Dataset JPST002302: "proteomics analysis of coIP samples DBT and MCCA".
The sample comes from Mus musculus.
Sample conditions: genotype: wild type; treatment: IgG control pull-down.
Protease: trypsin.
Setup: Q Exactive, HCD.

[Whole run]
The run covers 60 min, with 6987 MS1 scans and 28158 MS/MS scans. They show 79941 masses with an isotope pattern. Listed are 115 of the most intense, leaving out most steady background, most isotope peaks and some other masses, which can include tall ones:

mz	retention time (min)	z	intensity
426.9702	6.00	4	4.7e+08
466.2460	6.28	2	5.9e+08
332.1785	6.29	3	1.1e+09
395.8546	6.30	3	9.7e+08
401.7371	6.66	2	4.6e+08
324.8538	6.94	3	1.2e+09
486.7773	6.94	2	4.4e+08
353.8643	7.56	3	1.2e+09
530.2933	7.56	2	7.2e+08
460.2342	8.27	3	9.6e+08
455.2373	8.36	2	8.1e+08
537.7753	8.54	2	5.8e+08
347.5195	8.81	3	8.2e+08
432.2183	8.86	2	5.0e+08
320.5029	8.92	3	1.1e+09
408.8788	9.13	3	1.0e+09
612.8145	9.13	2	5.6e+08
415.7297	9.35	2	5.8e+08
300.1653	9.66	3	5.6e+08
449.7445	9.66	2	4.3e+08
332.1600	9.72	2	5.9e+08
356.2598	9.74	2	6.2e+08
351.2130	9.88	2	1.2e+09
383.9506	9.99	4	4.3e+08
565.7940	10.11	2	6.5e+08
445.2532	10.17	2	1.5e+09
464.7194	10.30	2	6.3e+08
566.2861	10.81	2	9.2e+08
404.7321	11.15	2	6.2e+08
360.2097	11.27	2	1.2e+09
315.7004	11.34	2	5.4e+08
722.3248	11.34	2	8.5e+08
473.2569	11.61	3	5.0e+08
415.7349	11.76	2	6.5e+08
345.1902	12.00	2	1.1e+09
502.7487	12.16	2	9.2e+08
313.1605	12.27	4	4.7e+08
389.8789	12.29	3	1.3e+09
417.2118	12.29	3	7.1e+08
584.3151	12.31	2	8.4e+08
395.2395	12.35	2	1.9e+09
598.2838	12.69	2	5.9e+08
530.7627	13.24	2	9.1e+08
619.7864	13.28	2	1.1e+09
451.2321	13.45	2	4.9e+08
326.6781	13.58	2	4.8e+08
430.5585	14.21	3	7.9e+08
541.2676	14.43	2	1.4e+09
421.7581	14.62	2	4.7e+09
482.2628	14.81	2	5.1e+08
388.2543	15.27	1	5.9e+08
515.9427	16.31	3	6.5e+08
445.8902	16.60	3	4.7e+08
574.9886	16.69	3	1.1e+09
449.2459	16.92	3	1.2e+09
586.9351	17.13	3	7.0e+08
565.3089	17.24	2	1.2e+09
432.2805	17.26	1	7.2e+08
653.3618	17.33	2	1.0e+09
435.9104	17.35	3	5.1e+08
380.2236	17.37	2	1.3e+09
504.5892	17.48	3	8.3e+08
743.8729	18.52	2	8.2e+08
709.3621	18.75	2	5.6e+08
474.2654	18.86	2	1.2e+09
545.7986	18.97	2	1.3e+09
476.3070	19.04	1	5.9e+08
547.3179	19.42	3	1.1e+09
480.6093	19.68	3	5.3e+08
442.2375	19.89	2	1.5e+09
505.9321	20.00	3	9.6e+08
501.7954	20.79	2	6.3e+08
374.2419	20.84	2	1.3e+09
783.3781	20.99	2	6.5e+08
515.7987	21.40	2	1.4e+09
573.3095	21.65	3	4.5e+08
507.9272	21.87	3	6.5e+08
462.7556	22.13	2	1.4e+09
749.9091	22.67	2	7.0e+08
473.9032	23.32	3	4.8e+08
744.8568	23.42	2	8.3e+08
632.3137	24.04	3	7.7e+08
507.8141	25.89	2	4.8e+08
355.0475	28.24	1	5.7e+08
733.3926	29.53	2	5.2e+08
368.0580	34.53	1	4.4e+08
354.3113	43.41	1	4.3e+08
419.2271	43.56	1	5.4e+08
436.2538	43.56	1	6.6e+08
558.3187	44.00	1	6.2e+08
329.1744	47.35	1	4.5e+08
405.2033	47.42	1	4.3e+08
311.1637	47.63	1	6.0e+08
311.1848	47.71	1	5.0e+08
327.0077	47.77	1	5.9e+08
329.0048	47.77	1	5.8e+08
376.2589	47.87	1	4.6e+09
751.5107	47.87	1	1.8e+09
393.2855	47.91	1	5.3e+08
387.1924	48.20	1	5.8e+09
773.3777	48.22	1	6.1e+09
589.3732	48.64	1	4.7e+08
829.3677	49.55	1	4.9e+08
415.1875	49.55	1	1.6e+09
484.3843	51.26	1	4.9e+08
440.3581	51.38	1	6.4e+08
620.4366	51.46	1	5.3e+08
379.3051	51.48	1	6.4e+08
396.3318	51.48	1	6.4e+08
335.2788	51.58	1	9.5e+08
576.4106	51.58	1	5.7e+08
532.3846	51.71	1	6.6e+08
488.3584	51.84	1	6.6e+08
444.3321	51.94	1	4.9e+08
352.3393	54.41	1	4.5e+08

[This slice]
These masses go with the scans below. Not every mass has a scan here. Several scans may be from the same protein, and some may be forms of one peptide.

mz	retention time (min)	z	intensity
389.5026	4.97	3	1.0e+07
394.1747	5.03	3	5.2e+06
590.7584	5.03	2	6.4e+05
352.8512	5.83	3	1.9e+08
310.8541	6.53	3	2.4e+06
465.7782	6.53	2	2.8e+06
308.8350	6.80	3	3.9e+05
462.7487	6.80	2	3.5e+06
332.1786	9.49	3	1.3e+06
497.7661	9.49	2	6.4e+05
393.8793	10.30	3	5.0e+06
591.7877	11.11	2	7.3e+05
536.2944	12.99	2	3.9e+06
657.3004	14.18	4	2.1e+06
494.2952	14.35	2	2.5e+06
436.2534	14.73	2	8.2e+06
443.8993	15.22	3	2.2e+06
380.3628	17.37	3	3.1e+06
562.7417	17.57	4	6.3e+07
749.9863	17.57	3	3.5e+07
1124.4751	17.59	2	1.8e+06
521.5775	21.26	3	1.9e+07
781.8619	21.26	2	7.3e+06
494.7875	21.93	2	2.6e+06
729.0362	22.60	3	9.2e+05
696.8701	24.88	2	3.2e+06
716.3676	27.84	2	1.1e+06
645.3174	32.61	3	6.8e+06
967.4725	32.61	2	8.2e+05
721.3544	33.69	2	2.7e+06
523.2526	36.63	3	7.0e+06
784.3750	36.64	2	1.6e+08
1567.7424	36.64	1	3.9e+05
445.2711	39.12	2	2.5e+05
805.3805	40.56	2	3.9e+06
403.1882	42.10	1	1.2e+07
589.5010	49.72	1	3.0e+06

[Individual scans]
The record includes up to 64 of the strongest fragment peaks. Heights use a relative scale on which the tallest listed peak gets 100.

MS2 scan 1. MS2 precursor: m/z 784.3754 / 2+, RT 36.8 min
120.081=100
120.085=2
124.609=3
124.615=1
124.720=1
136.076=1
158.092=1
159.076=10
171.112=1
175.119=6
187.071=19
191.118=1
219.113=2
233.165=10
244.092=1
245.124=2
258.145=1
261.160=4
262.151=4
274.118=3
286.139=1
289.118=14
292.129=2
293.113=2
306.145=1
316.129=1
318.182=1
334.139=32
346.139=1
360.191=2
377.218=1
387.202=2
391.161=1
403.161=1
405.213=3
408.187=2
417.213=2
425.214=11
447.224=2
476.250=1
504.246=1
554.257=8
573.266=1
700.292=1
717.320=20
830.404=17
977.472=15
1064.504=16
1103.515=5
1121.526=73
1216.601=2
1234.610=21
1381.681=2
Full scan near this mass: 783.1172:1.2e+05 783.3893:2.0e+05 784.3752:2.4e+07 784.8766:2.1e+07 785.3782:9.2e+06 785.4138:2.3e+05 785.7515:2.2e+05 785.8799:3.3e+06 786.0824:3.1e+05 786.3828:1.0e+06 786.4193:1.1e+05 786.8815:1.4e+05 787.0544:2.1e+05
Assignment: DAFLGSFLYEYSR
Chance of being right: 0.99
Not ruled out: none
Source protein: Albumin (ALB, P02769, Bos taurus), a common contaminant
Annotation: y1 at 175.12; y2 at 262.15; y3 at 425.21; y4 at 554.26; y5 at 717.32; y6 at 830.40; y7 at 977.47; y8 at 1064.50; y9 at 1121.53; y10 at 1234.61; y11 at 1381.68; b2 at 187.07; b3 at 334.14; b4 at 447.22; b5 at 504.25; y1-NH3 at 158.09; y2-NH3 at 245.12; y3-NH3 at 408.19; y5-NH3 at 700.29; y9-H2O at 1103.52; y10-H2O at 1216.60; b3-H2O at 316.13; b6-H2O at 573.27; a2 at 159.08; a3 at 306.15; a5 at 476.25; internal LG at 171.11; internal AF-CO at 191.12; internal AF at 219.11; internal FL-CO at 233.17; internal LGS at 258.15; internal FL at 261.16; internal GSF-H2O at 274.12; internal GSF at 292.13; internal YE at 293.11; internal FLG at 318.18; internal FLGS at 405.21; imm. F at 120.08; imm. Y at 136.08

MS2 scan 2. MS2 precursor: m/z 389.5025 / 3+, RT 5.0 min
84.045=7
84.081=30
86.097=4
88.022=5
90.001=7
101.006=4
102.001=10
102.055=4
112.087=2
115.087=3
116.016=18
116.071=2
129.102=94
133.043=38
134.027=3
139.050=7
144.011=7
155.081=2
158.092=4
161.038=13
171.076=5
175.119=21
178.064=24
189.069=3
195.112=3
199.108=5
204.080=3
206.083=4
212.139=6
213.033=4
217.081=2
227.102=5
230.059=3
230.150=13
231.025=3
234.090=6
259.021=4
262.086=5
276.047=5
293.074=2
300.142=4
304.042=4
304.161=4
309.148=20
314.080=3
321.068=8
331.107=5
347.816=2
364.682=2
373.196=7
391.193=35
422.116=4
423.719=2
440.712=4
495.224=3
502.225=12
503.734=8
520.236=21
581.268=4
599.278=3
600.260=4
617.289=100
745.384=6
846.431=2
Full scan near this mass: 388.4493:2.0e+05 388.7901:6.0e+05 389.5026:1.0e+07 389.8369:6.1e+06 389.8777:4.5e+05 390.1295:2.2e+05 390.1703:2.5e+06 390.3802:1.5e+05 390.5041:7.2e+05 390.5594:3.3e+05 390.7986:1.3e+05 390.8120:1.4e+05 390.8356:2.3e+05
Assignment: C[+57.0215]C[+57.0215]TKPESER
Chance of being right: 0.99
Not ruled out: none
Source protein: Albumin (ALB, P02769, Bos taurus), a common contaminant
Annotation: y1 at 175.12; y2 at 304.16; y3 at 391.19; y4 at 520.24; y5 at 617.29; y5++ at 309.15; y6 at 745.38; y6++ at 373.20; y7 at 846.43; y7++ at 423.72; y8++ at 503.73; b2 at 321.07; b3 at 422.12; y1-NH3 at 158.09; y4-H2O at 502.23; y5-H2O at 599.28; y5-NH3 at 600.26; y5-H2O++ at 300.14; y6-NH3++ at 364.68; y8-NH3++ at 495.22; a1 at 133.04; a2 at 293.07; internal PE-CO at 199.11; internal TK-H2O at 212.14; internal ES at 217.08; internal PE at 227.10; internal TK at 230.15; internal C[+57.0215]T-CO at 234.09; internal C[+57.0215]T at 262.09; imm. E-H2O at 84.05; imm. K-NH3 at 84.08; imm. E at 102.06; imm. R-NH3 at 112.09

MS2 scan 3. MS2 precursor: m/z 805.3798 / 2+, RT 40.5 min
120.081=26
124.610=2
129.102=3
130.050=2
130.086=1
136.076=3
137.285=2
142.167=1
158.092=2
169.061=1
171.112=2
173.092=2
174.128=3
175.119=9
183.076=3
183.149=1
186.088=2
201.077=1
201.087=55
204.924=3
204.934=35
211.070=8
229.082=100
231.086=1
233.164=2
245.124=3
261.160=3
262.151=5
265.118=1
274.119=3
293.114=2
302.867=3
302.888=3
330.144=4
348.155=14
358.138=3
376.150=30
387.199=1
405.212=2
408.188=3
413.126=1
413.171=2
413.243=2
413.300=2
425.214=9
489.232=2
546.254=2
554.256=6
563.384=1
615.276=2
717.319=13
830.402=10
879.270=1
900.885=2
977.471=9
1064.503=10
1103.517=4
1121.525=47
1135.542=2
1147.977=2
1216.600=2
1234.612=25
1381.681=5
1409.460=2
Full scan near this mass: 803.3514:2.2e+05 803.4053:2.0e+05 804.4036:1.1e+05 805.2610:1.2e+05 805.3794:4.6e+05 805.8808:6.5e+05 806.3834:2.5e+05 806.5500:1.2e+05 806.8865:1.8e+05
Against scan 1, the neutral mass is about 42.01 Da heavier. The peaks in common include that scan's y4, y5, y6, y7, y8, y9, y10 and y11. Moved by the same mass: that scan's b2 to 229.08, b3 to 376.15, b4 to 489.23, b5 to 546.25.
Assignment: [+42.0106]-DAFLGSFLYEYSR
Chance of being right: 0.75
Not ruled out: none
Source protein: Albumin (ALB, P02769, Bos taurus), a common contaminant, if the peptide is right
Annotation: y1 at 175.12; y2 at 262.15; y3 at 425.21; y4 at 554.26; y5 at 717.32; y6 at 830.40; y7 at 977.47; y8 at 1064.50; y9 at 1121.53; y10 at 1234.61; y11 at 1381.68; b2 at 229.08; b3 at 376.15; b4 at 489.23; b5 at 546.25; y1-NH3 at 158.09; y2-NH3 at 245.12; y3-NH3 at 408.19; y9-H2O at 1103.52; y10-H2O at 1216.60; b2-H2O at 211.07; b3-H2O at 358.14; b6-H2O at 615.28; a1 at 130.05; a2 at 201.09; a3 at 348.16; internal LG at 171.11; internal FL-CO at 233.16; internal FL at 261.16; internal YE-CO at 265.12; internal YE at 293.11; internal FLGS at 405.21; imm. F at 120.08; imm. Y at 136.08

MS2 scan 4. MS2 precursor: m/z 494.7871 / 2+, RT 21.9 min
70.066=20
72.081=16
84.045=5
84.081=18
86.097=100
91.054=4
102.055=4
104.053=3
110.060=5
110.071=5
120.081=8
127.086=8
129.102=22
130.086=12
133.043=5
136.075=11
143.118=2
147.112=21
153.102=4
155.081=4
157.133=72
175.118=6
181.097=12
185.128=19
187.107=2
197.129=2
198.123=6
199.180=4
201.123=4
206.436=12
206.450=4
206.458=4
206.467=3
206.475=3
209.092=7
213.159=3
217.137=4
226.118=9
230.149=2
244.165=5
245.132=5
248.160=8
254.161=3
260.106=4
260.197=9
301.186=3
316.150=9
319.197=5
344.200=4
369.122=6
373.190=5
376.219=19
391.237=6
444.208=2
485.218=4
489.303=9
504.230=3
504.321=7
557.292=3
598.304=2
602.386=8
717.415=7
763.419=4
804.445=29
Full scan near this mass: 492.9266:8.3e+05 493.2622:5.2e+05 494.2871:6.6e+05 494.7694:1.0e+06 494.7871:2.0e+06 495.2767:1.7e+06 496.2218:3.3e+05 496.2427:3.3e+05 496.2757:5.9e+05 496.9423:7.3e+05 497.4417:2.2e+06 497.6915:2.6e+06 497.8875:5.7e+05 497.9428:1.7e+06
Assignment: ALSDLIGATK
Chance of being right: 0.99
Not ruled out: none
Source protein: Talin-2 (Tln2, Q71LX4)
Annotation: y1 at 147.11; y2 at 248.16; y3 at 319.20; y4 at 376.22; y5 at 489.30; y6 at 602.39; y7 at 717.42; y8 at 804.45; b2 at 185.13; y1-H2O at 129.10; y1-NH3 at 130.09; y2-H2O at 230.15; y3-H2O at 301.19; a2 at 157.13; a3 at 244.17; internal LS at 201.12; internal LSD at 316.15; imm. K-NH3 at 84.08; imm. L/I at 86.10

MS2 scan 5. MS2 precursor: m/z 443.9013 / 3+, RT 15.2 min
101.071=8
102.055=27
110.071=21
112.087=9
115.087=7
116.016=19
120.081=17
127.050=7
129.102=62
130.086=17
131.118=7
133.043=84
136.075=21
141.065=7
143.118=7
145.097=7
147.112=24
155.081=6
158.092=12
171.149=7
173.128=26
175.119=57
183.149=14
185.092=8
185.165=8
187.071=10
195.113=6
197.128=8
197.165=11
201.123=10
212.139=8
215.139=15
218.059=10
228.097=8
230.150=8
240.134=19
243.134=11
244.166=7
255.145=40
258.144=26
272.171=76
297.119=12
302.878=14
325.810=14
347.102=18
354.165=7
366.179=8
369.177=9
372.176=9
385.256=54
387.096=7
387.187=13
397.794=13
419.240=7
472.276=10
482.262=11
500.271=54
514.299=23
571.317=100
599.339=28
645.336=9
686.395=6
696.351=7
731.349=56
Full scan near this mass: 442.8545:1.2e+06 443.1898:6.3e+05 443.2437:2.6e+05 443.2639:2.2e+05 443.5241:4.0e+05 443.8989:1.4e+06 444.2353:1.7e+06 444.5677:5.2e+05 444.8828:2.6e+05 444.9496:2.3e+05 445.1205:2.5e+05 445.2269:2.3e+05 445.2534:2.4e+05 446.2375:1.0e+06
Assignment: KEELVC[+57.0215]GELPR
Chance of being right: 0.99
Not ruled out: none
Source protein: Xin actin-binding repeat-containing protein 1 (Xirp1, O70373)
Annotation: y1 at 175.12; y2 at 272.17; y3 at 385.26; y4 at 514.30; y5 at 571.32; y6 at 731.35; y6++ at 366.18; b2 at 258.14; b3 at 387.19; b4 at 500.27; b5 at 599.34; y1-NH3 at 158.09; y2-NH3 at 255.15; b2-H2O at 240.13; b3-H2O at 369.18; b3-H2O++ at 185.09; b4-H2O at 482.26; a2 at 230.15; a4 at 472.28; internal GE at 187.07; internal EL-CO at 215.14; internal C[+57.0215]G at 218.06; internal EL at 243.13; internal C[+57.0215]GE at 347.10; internal EEL-H2O at 354.17; internal EEL at 372.18; imm. E at 102.06; imm. R-NH3 at 112.09; imm. C(cam) at 133.04

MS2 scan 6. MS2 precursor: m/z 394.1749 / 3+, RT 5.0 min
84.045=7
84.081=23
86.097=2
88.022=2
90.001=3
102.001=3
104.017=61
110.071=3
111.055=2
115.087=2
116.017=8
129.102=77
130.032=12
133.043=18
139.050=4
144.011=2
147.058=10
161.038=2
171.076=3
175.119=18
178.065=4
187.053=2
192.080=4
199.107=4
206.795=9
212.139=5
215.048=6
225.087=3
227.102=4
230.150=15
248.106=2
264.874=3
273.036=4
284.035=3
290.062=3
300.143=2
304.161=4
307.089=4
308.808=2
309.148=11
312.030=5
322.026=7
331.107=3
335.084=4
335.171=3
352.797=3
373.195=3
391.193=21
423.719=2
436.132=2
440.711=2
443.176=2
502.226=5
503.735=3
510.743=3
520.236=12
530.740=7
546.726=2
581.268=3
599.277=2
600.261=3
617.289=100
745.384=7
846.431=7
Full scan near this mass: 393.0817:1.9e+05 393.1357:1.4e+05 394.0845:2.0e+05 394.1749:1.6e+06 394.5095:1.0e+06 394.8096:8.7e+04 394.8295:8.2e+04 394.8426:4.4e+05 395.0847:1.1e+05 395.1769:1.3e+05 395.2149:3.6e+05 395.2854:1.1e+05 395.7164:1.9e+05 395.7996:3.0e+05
Compared with scan 2, this peptide measures about 14.02 Da heavier. Recurring here: scan 2's y3, y4, y5, y5++, y6, y6++, y7 and y7++. Moved by the same mass, divided by the ion's charge: that scan's b2 to 335.08, b3 to 436.13, y8++ to 510.74.
Assignment: C[+57.0215]C[+71.0371]TKPESER
Chance of being right: 0.90
Not ruled out: none
Source protein: Albumin (ALB, P02769, Bos taurus), a common contaminant
Annotation: y1 at 175.12; y2 at 304.16; y3 at 391.19; y4 at 520.24; y5 at 617.29; y5++ at 309.15; y6 at 745.38; y6++ at 373.20; y7 at 846.43; y7++ at 423.72; y8++ at 510.74; b2 at 335.08; b3 at 436.13; y4-H2O at 502.23; y5-H2O at 599.28; y5-NH3 at 600.26; y5-H2O++ at 300.14; a1 at 133.04; a2 at 307.09; internal PE-CO at 199.11; internal TK-H2O at 212.14; internal PE at 227.10; internal TK at 230.15; internal PESE at 443.18; imm. E-H2O at 84.05; imm. K-NH3 at 84.08

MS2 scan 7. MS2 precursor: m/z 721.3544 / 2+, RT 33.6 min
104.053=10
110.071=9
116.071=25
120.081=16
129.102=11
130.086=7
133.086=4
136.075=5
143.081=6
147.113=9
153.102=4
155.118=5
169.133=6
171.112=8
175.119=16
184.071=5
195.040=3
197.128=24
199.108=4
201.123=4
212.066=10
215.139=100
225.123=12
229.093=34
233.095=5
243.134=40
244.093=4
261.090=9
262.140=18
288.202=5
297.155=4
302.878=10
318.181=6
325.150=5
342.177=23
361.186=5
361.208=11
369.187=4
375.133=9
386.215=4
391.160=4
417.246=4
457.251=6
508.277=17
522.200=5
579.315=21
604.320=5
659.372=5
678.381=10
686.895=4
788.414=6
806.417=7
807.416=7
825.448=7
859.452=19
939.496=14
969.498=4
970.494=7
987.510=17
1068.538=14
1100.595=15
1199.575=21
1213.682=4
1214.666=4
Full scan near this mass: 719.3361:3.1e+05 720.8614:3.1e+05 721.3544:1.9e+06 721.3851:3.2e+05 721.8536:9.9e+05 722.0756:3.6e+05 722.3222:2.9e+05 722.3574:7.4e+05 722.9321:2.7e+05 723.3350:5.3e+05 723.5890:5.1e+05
Assignment: [+42.0106]-TVMENFVAFVDK
Chance of being right: 0.80
Not ruled out: none
Source protein: Albumin (ALB, P02769, Bos taurus), a common contaminant, if the peptide is right
Annotation: y1 at 147.11; y2 at 262.14; y3 at 361.21; y4 at 508.28; y5 at 579.32; y6 at 678.38; y7 at 825.45; y8 at 939.50; y9 at 1068.54; y10 at 1199.58; b2 at 243.13; y1-H2O at 129.10; y1-NH3 at 130.09; b2-H2O at 225.12; a1 at 116.07; a2 at 215.14; internal VA at 171.11; internal ME-CO at 233.10; internal EN at 244.09; internal ME at 261.09; internal FVA at 318.18; internal NFV at 361.19; internal MEN at 375.13; internal ENF at 391.16; internal VAFV at 417.25; internal MENF at 522.20; imm. M at 104.05; imm. F at 120.08

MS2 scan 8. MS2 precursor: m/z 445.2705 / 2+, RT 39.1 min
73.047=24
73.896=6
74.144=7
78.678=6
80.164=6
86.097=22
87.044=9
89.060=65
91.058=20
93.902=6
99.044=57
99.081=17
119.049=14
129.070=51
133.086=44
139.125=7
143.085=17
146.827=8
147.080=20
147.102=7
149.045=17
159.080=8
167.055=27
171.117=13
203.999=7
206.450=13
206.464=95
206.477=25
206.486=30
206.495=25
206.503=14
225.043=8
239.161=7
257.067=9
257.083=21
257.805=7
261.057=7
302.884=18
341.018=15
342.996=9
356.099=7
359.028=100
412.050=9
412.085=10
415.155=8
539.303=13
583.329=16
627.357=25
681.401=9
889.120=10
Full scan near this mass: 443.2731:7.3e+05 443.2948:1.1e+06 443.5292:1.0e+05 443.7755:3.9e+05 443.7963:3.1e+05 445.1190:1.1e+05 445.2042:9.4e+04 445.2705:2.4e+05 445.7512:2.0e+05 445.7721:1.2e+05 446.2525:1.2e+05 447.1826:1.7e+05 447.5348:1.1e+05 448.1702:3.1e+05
Assignment: none found

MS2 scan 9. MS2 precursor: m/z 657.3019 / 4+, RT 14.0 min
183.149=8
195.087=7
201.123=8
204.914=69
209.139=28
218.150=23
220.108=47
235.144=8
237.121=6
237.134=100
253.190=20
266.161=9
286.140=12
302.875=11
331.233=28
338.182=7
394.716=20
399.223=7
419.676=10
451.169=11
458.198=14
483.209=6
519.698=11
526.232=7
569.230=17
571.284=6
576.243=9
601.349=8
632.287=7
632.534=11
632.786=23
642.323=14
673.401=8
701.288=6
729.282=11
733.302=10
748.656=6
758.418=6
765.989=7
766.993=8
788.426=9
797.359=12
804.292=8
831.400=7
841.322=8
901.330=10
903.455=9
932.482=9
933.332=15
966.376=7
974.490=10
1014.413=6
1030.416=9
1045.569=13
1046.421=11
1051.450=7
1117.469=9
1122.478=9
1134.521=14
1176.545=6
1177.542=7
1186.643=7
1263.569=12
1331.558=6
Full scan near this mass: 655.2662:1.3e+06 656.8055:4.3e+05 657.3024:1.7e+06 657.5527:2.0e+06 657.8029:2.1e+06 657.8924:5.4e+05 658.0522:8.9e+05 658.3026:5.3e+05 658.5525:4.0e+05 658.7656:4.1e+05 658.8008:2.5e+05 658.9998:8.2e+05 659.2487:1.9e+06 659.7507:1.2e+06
Assignment: VHKEC[+71.0371]C[+57.0215]HGDLLEC[+57.0215]ADDRADLAK
Chance of being right: 0.70
Not ruled out: none
Source protein: Albumin (ALB, P02769, Bos taurus), a common contaminant, if the peptide is right
Annotation: y2 at 218.15; y3 at 331.23; y6 at 673.40; y7 at 788.43; y7++ at 394.72; y8 at 903.46; y9 at 974.49; y10 at 1134.52; y11 at 1263.57; y11++ at 632.29; y15++ at 831.40; y20+++ at 797.36; y21++++ at 632.53; b2 at 237.13; b7++ at 483.21; b9++ at 569.23; b19+++ at 765.99; y2-NH3 at 201.12; y19-H2O++ at 1122.48; a2 at 209.14; internal GDL at 286.14; internal GDLL at 399.22; internal ADDR at 458.20; y21++++ 13C at 632.79

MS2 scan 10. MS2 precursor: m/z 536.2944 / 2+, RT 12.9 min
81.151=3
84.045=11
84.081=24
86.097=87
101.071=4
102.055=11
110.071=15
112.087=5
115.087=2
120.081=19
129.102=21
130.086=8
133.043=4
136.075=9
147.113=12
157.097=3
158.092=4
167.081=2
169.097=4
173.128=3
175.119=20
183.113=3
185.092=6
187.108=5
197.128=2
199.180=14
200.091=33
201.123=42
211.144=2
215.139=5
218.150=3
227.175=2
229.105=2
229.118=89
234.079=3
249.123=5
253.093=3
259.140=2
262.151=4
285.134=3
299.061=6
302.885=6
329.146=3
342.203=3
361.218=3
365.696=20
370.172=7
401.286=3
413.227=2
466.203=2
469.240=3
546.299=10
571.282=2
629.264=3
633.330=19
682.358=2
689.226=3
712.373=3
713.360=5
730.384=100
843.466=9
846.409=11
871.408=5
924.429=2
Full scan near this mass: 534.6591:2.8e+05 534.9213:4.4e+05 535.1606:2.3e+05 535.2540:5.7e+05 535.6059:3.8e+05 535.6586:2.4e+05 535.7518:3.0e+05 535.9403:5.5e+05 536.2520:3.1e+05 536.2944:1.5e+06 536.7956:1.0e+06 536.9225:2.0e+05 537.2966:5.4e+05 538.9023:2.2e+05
Assignment: VEIPSGQVSR
Chance of being right: 0.99
Not ruled out: none
Source protein: Xin actin-binding repeat-containing protein 1 (Xirp1, O70373)
Annotation: y1 at 175.12; y2 at 262.15; y3 at 361.22; y5 at 546.30; y6 at 633.33; y7 at 730.38; y7++ at 365.70; y8 at 843.47; b2 at 229.12; b3 at 342.20; y1-NH3 at 158.09; y7-H2O at 712.37; y7-NH3 at 713.36; a2 at 201.12; internal PS-CO at 157.10; internal PS-H2O at 167.08; internal VS-H2O at 169.10; internal PS at 185.09; internal VS at 187.11; internal IP at 211.14; internal PSGQ at 370.17; internal PSGQV at 469.24; imm. E-H2O at 84.05; imm. L/I at 86.10; imm. Q at 101.07; imm. E at 102.06; imm. R-NH3 at 112.09

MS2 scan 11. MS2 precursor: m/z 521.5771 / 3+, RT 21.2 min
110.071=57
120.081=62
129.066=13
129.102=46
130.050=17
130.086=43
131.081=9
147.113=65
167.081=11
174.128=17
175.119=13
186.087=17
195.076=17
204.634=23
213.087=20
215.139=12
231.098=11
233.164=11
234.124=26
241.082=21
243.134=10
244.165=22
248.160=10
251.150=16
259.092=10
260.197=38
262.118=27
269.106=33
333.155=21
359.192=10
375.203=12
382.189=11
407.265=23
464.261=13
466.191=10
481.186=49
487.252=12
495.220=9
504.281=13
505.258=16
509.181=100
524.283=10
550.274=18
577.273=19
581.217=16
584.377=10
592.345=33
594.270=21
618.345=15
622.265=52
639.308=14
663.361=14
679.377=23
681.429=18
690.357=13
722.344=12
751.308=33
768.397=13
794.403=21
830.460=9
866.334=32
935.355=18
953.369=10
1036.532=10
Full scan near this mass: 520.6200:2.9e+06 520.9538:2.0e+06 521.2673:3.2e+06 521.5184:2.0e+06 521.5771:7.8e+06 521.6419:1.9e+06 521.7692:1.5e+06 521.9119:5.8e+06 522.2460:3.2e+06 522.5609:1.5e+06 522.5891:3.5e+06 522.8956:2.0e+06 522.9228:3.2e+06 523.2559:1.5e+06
Assignment: EEMHLEDSANFIK
Chance of being right: 0.99
Not ruled out: none
Source protein: Sarcoplasmic/endoplasmic reticulum calcium ATPase 2 (Atp2a2, O55143)
Annotation: y1 at 147.11; y2 at 260.20; y3 at 407.27; y5 at 592.35; y6 at 679.38; y7 at 794.40; y9 at 1036.53; b2 at 259.09; y1-H2O at 129.10; y1-NH3 at 130.09; y4-NH3 at 504.28; b2-H2O at 241.08; b4-H2O at 509.18; b5-H2O at 622.27; b6-H2O at 751.31; b7-H2O at 866.33; b8-H2O at 953.37; a2 at 231.10; internal AN at 186.09; internal LE-CO at 215.14; internal NF-CO at 234.12; internal LE at 243.13; internal HL at 251.15; internal NF at 262.12; internal MH at 269.11; internal ANF at 333.16; internal NFI at 375.20; internal MHL at 382.19; internal HLED at 495.22; imm. H at 110.07; imm. F at 120.08

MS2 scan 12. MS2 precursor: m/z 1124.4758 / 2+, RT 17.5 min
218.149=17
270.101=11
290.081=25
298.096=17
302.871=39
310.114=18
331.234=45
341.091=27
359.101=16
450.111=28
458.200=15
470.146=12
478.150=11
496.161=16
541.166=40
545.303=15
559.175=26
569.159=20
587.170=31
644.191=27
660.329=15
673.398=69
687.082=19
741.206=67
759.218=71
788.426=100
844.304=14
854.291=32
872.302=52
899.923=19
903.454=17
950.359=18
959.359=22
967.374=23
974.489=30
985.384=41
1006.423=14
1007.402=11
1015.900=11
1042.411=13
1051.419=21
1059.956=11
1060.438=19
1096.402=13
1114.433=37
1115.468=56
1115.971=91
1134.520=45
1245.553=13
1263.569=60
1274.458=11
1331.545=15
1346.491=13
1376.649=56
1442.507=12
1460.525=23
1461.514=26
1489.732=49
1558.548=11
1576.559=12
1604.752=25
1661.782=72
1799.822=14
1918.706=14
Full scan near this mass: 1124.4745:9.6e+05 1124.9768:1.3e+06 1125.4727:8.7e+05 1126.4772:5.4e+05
Assignment: EC[+57.0215]C[+57.0215]HGDLLEC[+57.0215]ADDRADLAK
Chance of being right: 0.99
Not ruled out: none
Source protein: Albumin (ALB, P02769, Bos taurus), a common contaminant
Annotation: y2 at 218.15; y3 at 331.23; y6 at 673.40; y7 at 788.43; y8 at 903.45; y9 at 974.49; y10 at 1134.52; y11 at 1263.57; y12 at 1376.65; y13 at 1489.73; y14 at 1604.75; y15 at 1661.78; y16++ at 899.92; y18++ at 1059.96; b2 at 290.08; b3 at 450.11; b4 at 587.17; b5 at 644.19; b6 at 759.22; b7 at 872.30; b8 at 985.38; b9 at 1114.43; b10 at 1274.46; b12 at 1460.53; b16++ at 959.36; b17++ at 1015.90; b18++ at 1051.42; y11-H2O at 1245.55; b4-H2O at 569.16; b6-H2O at 741.21; b7-H2O at 854.29; b8-H2O at 967.37; b12-H2O at 1442.51; b16-H2O++ at 950.36; b18-H2O++ at 1042.41; a4 at 559.18; a7 at 844.30; precursor-H2O++ at 1115.47; precursor-NH3++ at 1115.97; internal C[+57.0215]H-CO at 270.10; internal C[+57.0215]H at 298.10; internal HGD at 310.11; internal ADDR at 458.20; internal C[+57.0215]HGD at 470.15

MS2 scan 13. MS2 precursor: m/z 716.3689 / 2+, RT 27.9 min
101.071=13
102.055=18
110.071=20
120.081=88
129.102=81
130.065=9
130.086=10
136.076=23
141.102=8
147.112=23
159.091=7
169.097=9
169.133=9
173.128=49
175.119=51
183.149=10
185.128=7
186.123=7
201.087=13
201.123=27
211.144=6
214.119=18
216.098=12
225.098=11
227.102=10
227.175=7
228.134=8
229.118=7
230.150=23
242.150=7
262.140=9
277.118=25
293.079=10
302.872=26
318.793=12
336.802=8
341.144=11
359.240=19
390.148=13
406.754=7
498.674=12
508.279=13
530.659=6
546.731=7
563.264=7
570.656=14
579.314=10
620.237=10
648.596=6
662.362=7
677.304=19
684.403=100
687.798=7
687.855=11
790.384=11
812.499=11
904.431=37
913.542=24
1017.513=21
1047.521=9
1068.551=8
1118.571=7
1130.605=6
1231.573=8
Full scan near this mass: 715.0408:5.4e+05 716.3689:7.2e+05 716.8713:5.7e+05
Assignment: [-17.0265]-QMFETKPLDALR
Chance of being right: 0.99
Not ruled out: none
Source protein: Xin actin-binding repeat-containing protein 1 (Xirp1, O70373)
Annotation: y1 at 175.12; y3 at 359.24; y6 at 684.40; y7 at 812.50; y7++ at 406.75; y8 at 913.54; b3 at 390.15; b5 at 620.24; imm. Q at 101.07; imm. E at 102.06; imm. F at 120.08

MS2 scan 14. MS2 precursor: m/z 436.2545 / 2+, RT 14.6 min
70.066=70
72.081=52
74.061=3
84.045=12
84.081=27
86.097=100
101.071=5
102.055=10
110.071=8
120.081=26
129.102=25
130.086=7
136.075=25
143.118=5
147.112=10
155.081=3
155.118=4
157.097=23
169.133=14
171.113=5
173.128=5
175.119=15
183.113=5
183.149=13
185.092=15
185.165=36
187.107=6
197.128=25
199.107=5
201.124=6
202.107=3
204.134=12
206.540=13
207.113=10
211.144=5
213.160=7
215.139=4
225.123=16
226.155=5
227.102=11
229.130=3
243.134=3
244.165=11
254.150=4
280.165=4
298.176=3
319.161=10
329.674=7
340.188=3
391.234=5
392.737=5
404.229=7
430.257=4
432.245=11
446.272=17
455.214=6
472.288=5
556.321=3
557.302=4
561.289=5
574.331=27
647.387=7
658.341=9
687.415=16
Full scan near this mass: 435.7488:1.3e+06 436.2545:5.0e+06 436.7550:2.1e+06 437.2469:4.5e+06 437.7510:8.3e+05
Assignment: SPLQSLAR
Chance of being right: 0.99
Not ruled out: none
Source protein: Tensin-1 (Tns1, E9Q0S6)
Annotation: y1 at 175.12; y4 at 446.27; y5 at 574.33; y6 at 687.42; y7++ at 392.74; b2 at 185.09; b3 at 298.18; y2-NH3 at 229.13; y5-H2O at 556.32; y5-NH3 at 557.30; b3-H2O at 280.17; a2 at 157.10; imm. P at 70.07; imm. Q-NH3 at 84.05; imm. L/I at 86.10; imm. Q at 101.07

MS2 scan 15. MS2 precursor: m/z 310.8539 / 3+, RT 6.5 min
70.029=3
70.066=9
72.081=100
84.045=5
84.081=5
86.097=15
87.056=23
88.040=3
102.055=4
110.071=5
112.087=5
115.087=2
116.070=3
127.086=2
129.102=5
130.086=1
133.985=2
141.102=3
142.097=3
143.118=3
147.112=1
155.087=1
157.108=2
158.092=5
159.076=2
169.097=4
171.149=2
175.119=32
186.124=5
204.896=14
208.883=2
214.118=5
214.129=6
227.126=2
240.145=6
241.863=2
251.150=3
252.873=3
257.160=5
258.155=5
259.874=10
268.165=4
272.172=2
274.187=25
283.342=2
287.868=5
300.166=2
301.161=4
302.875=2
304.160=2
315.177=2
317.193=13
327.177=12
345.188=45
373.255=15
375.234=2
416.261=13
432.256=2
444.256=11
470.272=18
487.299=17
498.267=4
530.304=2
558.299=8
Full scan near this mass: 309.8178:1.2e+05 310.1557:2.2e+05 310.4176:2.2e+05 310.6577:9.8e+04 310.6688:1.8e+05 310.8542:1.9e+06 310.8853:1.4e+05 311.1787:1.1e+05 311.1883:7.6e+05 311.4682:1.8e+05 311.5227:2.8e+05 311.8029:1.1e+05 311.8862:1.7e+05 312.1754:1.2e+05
Assignment: RTSVNVVR
Chance of being right: 0.99
Not ruled out: none
Source protein: Carbamoyl-phosphate synthase [ammonia], mitochondrial (Cps1, Q8C196)
Annotation: y1 at 175.12; y2 at 274.19; y3 at 373.26; y4 at 487.30; b2 at 258.16; b3 at 345.19; b4 at 444.26; b5 at 558.30; y1-H2O at 157.11; y1-NH3 at 158.09; y2-NH3 at 257.16; y4-NH3 at 470.27; b2-H2O at 240.15; b3-H2O at 327.18; b4-NH3++ at 214.12; a3 at 317.19; a4 at 416.26; a5 at 530.30; imm. V at 72.08; imm. N at 87.06; imm. R-NH3 at 112.09

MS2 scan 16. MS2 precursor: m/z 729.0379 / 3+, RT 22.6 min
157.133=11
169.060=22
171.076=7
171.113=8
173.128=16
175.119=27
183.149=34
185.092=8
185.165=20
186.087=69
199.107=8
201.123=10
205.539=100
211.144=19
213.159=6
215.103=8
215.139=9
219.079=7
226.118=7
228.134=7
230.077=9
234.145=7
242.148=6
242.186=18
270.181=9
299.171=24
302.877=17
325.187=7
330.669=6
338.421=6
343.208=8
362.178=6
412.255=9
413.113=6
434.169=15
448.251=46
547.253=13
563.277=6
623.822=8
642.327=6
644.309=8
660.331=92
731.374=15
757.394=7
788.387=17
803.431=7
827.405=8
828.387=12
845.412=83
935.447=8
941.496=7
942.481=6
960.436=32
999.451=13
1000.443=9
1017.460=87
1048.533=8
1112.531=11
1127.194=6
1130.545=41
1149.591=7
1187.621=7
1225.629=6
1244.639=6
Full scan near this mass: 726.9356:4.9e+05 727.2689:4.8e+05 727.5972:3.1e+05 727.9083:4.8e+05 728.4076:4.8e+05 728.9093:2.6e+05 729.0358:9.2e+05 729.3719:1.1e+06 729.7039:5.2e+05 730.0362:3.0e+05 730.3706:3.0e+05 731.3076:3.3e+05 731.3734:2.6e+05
Assignment: GQILTM[+15.9949]ANPIIGN[+0.9840]GGAPDTTAR
Chance of being right: 0.95
Not ruled out: none
Source protein: Carbamoyl-phosphate synthase [ammonia], mitochondrial (Cps1, Q8C196)
Annotation: y1 at 175.12; y4 at 448.25; y5 at 563.28; y6++ at 330.67; y8 at 788.39; y10 at 960.44; y11 at 1017.46; y12 at 1130.55; b2 at 186.09; b3 at 299.17; b4 at 412.26; b7 at 731.37; b8 at 845.41; y11-H2O at 999.45; y12-H2O at 1112.53; y19-NH3++ at 935.45; b2-NH3 at 169.06; b6-H2O at 642.33; b8-H2O at 827.41; b8-NH3 at 828.39; internal IG at 171.11; internal PI-CO at 183.15; internal PI at 211.14; internal LT at 215.14; internal M[+15.9949]A at 219.08; internal GAP at 226.12; internal GN[+0.9840]G at 230.08; internal QI at 242.15; internal NPI at 325.19; internal TM[+15.9949]AN at 434.17

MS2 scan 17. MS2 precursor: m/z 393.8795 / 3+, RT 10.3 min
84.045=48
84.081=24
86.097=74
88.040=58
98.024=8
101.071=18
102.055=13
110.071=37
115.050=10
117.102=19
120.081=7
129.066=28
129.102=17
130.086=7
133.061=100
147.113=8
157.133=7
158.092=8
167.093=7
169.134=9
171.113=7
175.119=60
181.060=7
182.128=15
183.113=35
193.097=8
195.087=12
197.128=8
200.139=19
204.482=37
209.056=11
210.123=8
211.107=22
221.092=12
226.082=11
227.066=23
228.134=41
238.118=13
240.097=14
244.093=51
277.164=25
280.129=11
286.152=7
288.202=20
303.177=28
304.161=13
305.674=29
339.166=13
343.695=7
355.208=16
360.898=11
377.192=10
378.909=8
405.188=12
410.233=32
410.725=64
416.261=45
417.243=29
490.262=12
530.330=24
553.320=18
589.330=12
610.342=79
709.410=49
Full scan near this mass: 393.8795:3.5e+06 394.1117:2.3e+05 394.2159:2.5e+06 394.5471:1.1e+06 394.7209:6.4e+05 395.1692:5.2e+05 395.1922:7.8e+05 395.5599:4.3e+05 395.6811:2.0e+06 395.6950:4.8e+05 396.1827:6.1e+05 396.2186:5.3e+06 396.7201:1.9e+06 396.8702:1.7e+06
Assignment: DQVQVGHLQR
Chance of being right: 0.99
Not ruled out: none
Source protein: Xin actin-binding repeat-containing protein 1 (Xirp1, O70373)
Annotation: y1 at 175.12; y2 at 303.18; y3 at 416.26; y4 at 553.32; y4++ at 277.16; y5 at 610.34; y5++ at 305.67; y6 at 709.41; y6++ at 355.21; b2 at 244.09; y1-NH3 at 158.09; y2-NH3 at 286.15; y7-NH3++ at 410.73; b2-H2O at 226.08; b2-NH3 at 227.07; a1 at 88.04; internal GH-CO at 167.09; internal GH at 195.09; internal QV-CO at 200.14; internal QV at 228.13; imm. Q-NH3 at 84.05; imm. L/I at 86.10; imm. Q at 101.07; imm. H at 110.07

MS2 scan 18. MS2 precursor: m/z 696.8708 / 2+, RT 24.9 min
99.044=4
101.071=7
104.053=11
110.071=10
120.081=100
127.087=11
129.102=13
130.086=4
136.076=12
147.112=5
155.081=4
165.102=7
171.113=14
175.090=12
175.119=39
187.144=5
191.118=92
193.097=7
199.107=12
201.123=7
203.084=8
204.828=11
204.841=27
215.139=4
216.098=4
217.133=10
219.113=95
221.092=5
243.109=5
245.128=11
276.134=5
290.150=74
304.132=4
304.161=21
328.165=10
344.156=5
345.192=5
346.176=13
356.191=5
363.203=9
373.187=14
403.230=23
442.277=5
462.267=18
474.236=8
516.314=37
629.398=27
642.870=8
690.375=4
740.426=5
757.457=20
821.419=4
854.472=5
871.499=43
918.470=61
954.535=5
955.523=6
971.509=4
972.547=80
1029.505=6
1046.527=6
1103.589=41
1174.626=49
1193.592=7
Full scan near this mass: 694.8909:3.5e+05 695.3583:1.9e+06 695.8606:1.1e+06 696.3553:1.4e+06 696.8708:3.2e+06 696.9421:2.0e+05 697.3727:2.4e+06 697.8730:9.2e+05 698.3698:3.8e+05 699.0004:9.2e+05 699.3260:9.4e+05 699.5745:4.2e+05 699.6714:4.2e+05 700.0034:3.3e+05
Assignment: AFAMTNQILVER
Chance of being right: 0.99
Not ruled out: none
Source protein: Carbamoyl-phosphate synthase [ammonia], mitochondrial (Cps1, Q8C196)
Annotation: y1 at 175.12; y2 at 304.16; y3 at 403.23; y4 at 516.31; y5 at 629.40; y6 at 757.46; y7 at 871.50; y8 at 972.55; y9 at 1103.59; y10 at 1174.63; b2 at 219.11; b3 at 290.15; y6-NH3 at 740.43; y7-NH3 at 854.47; y8-H2O at 954.54; y8-NH3 at 955.52; a2 at 191.12; internal AM-CO at 175.09; internal AM at 203.08; internal TN at 216.10; internal NQ at 243.11; internal AMT at 304.13; internal TNQ at 344.16; internal NQI at 356.19; imm. Q at 101.07; imm. M at 104.05; imm. F at 120.08

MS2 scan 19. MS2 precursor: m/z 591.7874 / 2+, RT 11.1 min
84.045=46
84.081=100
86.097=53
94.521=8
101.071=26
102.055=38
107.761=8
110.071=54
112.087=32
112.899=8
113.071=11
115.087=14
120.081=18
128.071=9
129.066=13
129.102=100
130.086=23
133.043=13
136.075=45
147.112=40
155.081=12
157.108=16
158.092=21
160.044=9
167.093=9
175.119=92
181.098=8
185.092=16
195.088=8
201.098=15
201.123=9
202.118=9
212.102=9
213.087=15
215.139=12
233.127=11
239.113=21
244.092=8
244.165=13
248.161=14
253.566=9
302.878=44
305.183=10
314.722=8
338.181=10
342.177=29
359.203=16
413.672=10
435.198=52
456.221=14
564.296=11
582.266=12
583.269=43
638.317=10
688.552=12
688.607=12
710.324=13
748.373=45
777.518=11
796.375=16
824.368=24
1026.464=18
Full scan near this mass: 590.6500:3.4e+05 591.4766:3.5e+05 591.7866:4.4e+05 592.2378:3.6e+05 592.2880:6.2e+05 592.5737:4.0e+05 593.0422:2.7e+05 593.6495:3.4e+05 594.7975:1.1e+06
Assignment: RYDFQNPSR
Chance of being right: 0.99
Not ruled out: none
Source protein: SWI/SNF complex subunit SMARCC2 (Smarcc2, Q6PDG5)
Annotation: y1 at 175.12; y3 at 359.20; y6 at 748.37; y8 at 1026.46; b3 at 435.20; b4 at 582.27; b5 at 710.32; b6 at 824.37; y1-H2O at 157.11; y1-NH3 at 158.09; y3-NH3 at 342.18; y4-NH3 at 456.22; a6 at 796.38; precursor-NH3++ at 583.27; imm. Q-NH3 at 84.05; imm. Q at 101.07; imm. R-NH3 at 112.09; imm. F at 120.08; imm. Y at 136.08

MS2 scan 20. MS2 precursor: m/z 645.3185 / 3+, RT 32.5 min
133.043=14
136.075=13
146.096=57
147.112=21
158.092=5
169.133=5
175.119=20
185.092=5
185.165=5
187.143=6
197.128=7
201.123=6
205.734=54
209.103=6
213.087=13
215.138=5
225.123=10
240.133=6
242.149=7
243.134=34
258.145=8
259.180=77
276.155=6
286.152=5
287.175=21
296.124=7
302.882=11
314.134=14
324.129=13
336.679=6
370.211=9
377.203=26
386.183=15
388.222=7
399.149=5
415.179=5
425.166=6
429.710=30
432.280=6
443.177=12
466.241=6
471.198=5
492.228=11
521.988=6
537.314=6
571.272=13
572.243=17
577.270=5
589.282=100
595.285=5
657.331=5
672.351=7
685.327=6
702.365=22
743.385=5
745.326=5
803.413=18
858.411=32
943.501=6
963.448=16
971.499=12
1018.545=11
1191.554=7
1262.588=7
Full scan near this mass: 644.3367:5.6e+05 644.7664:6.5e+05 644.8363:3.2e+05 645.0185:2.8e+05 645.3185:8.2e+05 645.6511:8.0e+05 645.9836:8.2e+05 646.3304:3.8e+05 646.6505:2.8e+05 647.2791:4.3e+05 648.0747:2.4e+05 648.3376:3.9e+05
Assignment: [+26.0157]-LFTFHADIC[+57.0215]TLPDTEK
Chance of being right: 0.85
Not ruled out: none
Source protein: Albumin (ALB, P02769, Bos taurus), a common contaminant
Annotation: y1 at 147.11; y2 at 276.16; y3 at 377.20; y4 at 492.23; y5 at 589.28; y6 at 702.37; y7 at 803.41; y8 at 963.45; y10 at 1191.55; y11 at 1262.59; b2 at 287.18; b3 at 388.22; b5 at 672.35; b5++ at 336.68; b6 at 743.39; b7 at 858.41; b7++ at 429.71; b8 at 971.50; y2-H2O at 258.15; y5-H2O at 571.27; b3-H2O at 370.21; a2 at 259.18; a8 at 943.50; internal PD-CO at 185.09; internal TL-CO at 187.14; internal TL-H2O at 197.13; internal HA at 209.10; internal PD at 213.09; internal TL at 215.14; internal PDT-H2O at 296.12; internal PDT at 314.13; internal HAD at 324.13; internal TFH at 386.18; internal PDTE at 443.18; internal FHAD at 471.20; imm. C(cam) at 133.04

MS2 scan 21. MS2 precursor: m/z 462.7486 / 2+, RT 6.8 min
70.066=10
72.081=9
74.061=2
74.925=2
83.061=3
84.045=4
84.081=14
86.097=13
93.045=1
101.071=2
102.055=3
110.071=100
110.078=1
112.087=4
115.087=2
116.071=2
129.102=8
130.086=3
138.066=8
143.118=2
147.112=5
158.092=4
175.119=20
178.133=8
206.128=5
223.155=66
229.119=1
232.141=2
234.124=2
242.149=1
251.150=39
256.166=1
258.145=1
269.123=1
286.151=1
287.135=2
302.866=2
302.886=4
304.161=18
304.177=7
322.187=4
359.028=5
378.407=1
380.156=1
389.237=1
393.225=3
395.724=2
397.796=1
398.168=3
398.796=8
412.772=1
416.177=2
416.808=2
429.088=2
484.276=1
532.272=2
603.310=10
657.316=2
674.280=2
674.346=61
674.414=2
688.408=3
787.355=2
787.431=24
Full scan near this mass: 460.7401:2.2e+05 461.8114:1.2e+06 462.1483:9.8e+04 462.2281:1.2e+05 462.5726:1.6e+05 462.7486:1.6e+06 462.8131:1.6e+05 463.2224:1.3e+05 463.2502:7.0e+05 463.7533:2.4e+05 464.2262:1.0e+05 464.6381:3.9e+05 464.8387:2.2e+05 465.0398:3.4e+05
Assignment: HLAAVEER
Chance of being right: 0.99
Not ruled out: none
Source protein: SWI/SNF complex subunit SMARCC2 (Smarcc2, Q6PDG5) (or a close relative)
Annotation: y1 at 175.12; y2 at 304.16; y4 at 532.27; y5 at 603.31; y6 at 674.35; y7 at 787.43; b2 at 251.15; b3 at 322.19; b4 at 393.23; y1-NH3 at 158.09; y2-H2O at 286.15; y2-NH3 at 287.14; y3-NH3 at 416.18; y6-NH3 at 657.32; b3-H2O at 304.18; a2 at 223.16; internal VE at 229.12; internal AAV at 242.15; internal LAA at 256.17; imm. V at 72.08; imm. E-H2O at 84.05; imm. L/I at 86.10; imm. E at 102.06; imm. H at 110.07; imm. R-NH3 at 112.09

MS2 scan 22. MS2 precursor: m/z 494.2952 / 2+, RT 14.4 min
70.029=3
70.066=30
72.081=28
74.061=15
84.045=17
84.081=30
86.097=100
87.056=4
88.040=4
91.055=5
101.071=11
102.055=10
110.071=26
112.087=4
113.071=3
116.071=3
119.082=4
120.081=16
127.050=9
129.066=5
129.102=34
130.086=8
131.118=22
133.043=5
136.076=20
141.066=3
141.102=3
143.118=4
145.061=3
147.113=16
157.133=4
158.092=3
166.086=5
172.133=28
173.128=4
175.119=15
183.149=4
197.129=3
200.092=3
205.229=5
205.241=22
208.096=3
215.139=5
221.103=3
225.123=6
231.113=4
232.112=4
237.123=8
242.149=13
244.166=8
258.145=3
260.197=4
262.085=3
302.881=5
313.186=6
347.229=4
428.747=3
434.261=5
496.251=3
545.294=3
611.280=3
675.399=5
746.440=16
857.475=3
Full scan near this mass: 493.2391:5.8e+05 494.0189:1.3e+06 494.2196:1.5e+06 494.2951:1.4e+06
Assignment: LQALQSSLK
Chance of being right: 0.99
Not ruled out: none
Source protein: Dystrophin (Dmd, P11531)
Annotation: y1 at 147.11; y2 at 260.20; y3 at 347.23; y4 at 434.26; y6 at 675.40; y7 at 746.44; b2 at 242.15; b3 at 313.19; y1-H2O at 129.10; y1-NH3 at 130.09; y5-NH3 at 545.29; y8-NH3 at 857.48; y8-H2O++ at 428.75; b2-NH3 at 225.12; imm. Q-NH3 at 84.05; imm. K-NH3 at 84.08; imm. L/I at 86.10; imm. Q at 101.07

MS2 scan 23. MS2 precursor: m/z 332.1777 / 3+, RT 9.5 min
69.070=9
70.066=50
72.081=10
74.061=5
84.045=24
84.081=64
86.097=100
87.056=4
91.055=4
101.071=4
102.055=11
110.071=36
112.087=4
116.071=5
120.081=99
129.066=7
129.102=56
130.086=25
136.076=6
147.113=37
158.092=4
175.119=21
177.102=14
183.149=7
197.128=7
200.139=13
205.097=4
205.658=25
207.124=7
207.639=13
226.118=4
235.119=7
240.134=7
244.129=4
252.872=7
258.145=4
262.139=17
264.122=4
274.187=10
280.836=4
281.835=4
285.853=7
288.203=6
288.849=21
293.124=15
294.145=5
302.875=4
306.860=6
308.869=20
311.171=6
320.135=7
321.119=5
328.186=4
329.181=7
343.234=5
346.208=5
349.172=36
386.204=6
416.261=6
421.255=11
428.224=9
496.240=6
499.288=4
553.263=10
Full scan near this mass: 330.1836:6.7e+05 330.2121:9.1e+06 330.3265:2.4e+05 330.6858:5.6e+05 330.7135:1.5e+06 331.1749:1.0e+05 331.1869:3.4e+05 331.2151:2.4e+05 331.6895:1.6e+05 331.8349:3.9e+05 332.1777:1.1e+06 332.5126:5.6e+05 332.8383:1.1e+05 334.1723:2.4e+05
Assignment: AKEIGFSDK
Chance of being right: 0.99
Not ruled out: none
Source protein: Carbamoyl-phosphate synthase [ammonia], mitochondrial (Cps1, Q8C196)
Annotation: y1 at 147.11; y1++ at 74.06; y2 at 262.14; y3 at 349.17; y4 at 496.24; y5 at 553.26; b2 at 200.14; b3 at 329.18; b5 at 499.29; y1-H2O at 129.10; y1-NH3 at 130.09; y2-H2O at 244.13; b3-H2O at 311.17; imm. E-H2O at 84.05; imm. K-NH3 at 84.08; imm. L/I at 86.10; imm. E at 102.06; imm. F at 120.08

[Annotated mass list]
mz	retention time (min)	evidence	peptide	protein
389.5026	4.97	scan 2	C[+57.0215]C[+57.0215]TKPESER	ALB of Bos taurus, a contaminant
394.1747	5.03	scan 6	C[+57.0215]C[+71.0371]TKPESER	ALB of Bos taurus, a contaminant
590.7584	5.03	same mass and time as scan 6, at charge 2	C[+57.0215]C[+71.0371]TKPESER	ALB of Bos taurus, a contaminant
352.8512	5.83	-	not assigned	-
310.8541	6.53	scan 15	RTSVNVVR	Cps1
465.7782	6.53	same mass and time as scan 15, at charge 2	RTSVNVVR	Cps1
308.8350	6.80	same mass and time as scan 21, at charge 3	HLAAVEER	Smarcc2 (or a close relative)
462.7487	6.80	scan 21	HLAAVEER	Smarcc2 (or a close relative)
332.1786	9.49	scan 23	AKEIGFSDK	Cps1
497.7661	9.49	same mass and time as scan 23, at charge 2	AKEIGFSDK	Cps1
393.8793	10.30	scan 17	DQVQVGHLQR	Xirp1
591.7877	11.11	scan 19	RYDFQNPSR	Smarcc2
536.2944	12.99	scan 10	VEIPSGQVSR	Xirp1
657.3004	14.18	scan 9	VHKEC[+71.0371]C[+57.0215]HGDLLEC[+57.0215]ADDRADLAK (uncertain)	ALB of Bos taurus, a contaminant, if the peptide is right
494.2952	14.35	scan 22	LQALQSSLK	Dmd
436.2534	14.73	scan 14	SPLQSLAR	Tns1
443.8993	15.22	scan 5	KEELVC[+57.0215]GELPR	Xirp1
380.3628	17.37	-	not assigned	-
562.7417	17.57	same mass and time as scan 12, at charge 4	EC[+57.0215]C[+57.0215]HGDLLEC[+57.0215]ADDRADLAK	ALB of Bos taurus, a contaminant
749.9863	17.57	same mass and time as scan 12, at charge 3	EC[+57.0215]C[+57.0215]HGDLLEC[+57.0215]ADDRADLAK	ALB of Bos taurus, a contaminant
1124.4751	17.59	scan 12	EC[+57.0215]C[+57.0215]HGDLLEC[+57.0215]ADDRADLAK	ALB of Bos taurus, a contaminant
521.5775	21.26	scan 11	EEMHLEDSANFIK	Atp2a2
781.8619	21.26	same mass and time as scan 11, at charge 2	EEMHLEDSANFIK	Atp2a2
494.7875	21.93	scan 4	ALSDLIGATK	Tln2
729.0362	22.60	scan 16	GQILTM[+15.9949]ANPIIGN[+0.9840]GGAPDTTAR	Cps1
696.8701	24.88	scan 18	AFAMTNQILVER	Cps1
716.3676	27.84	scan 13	[-17.0265]-QMFETKPLDALR	Xirp1
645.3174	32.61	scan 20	[+26.0157]-LFTFHADIC[+57.0215]TLPDTEK	ALB of Bos taurus, a contaminant
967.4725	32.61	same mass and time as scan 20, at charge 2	[+26.0157]-LFTFHADIC[+57.0215]TLPDTEK	ALB of Bos taurus, a contaminant
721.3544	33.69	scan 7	[+42.0106]-TVMENFVAFVDK (uncertain)	ALB of Bos taurus, a contaminant, if the peptide is right
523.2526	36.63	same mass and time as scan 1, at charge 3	DAFLGSFLYEYSR	ALB of Bos taurus, a contaminant
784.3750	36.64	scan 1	DAFLGSFLYEYSR	ALB of Bos taurus, a contaminant
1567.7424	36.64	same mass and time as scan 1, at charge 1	DAFLGSFLYEYSR	ALB of Bos taurus, a contaminant
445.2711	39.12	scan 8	not assigned	-
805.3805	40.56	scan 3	[+42.0106]-DAFLGSFLYEYSR (uncertain)	ALB of Bos taurus, a contaminant, if the peptide is right
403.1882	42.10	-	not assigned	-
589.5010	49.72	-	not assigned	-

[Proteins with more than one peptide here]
- Scans 1, 2, 6, 12 and 20: 4 peptides of Albumin (ALB, P02769, Bos taurus), a common contaminant. These scans cover residues 267-285, 347-359, 460-468 and 529-544 of its 607 residues. Scans 3, 7 and 9 may belong here too.
- Scans 5, 10, 13 and 17: 4 peptides of Xin actin-binding repeat-containing protein 1 (Xirp1, O70373). These scans cover residues 158-169, 395-404, 690-699 and 823-833 of its 1129 residues.
- Scans 15, 16, 18 and 23: 4 peptides of Carbamoyl-phosphate synthase [ammonia], mitochondrial (Cps1, Q8C196). These scans cover residues 91-112, 613-624, 682-689 and 907-915 of its 1500 residues.
- Scans 19 and 21: 2 peptides of SWI/SNF complex subunit SMARCC2 (Smarcc2, Q6PDG5). These scans cover residues 108-116 and 875-882 of its 1213 residues. 1 of the peptides could also come from a close relative.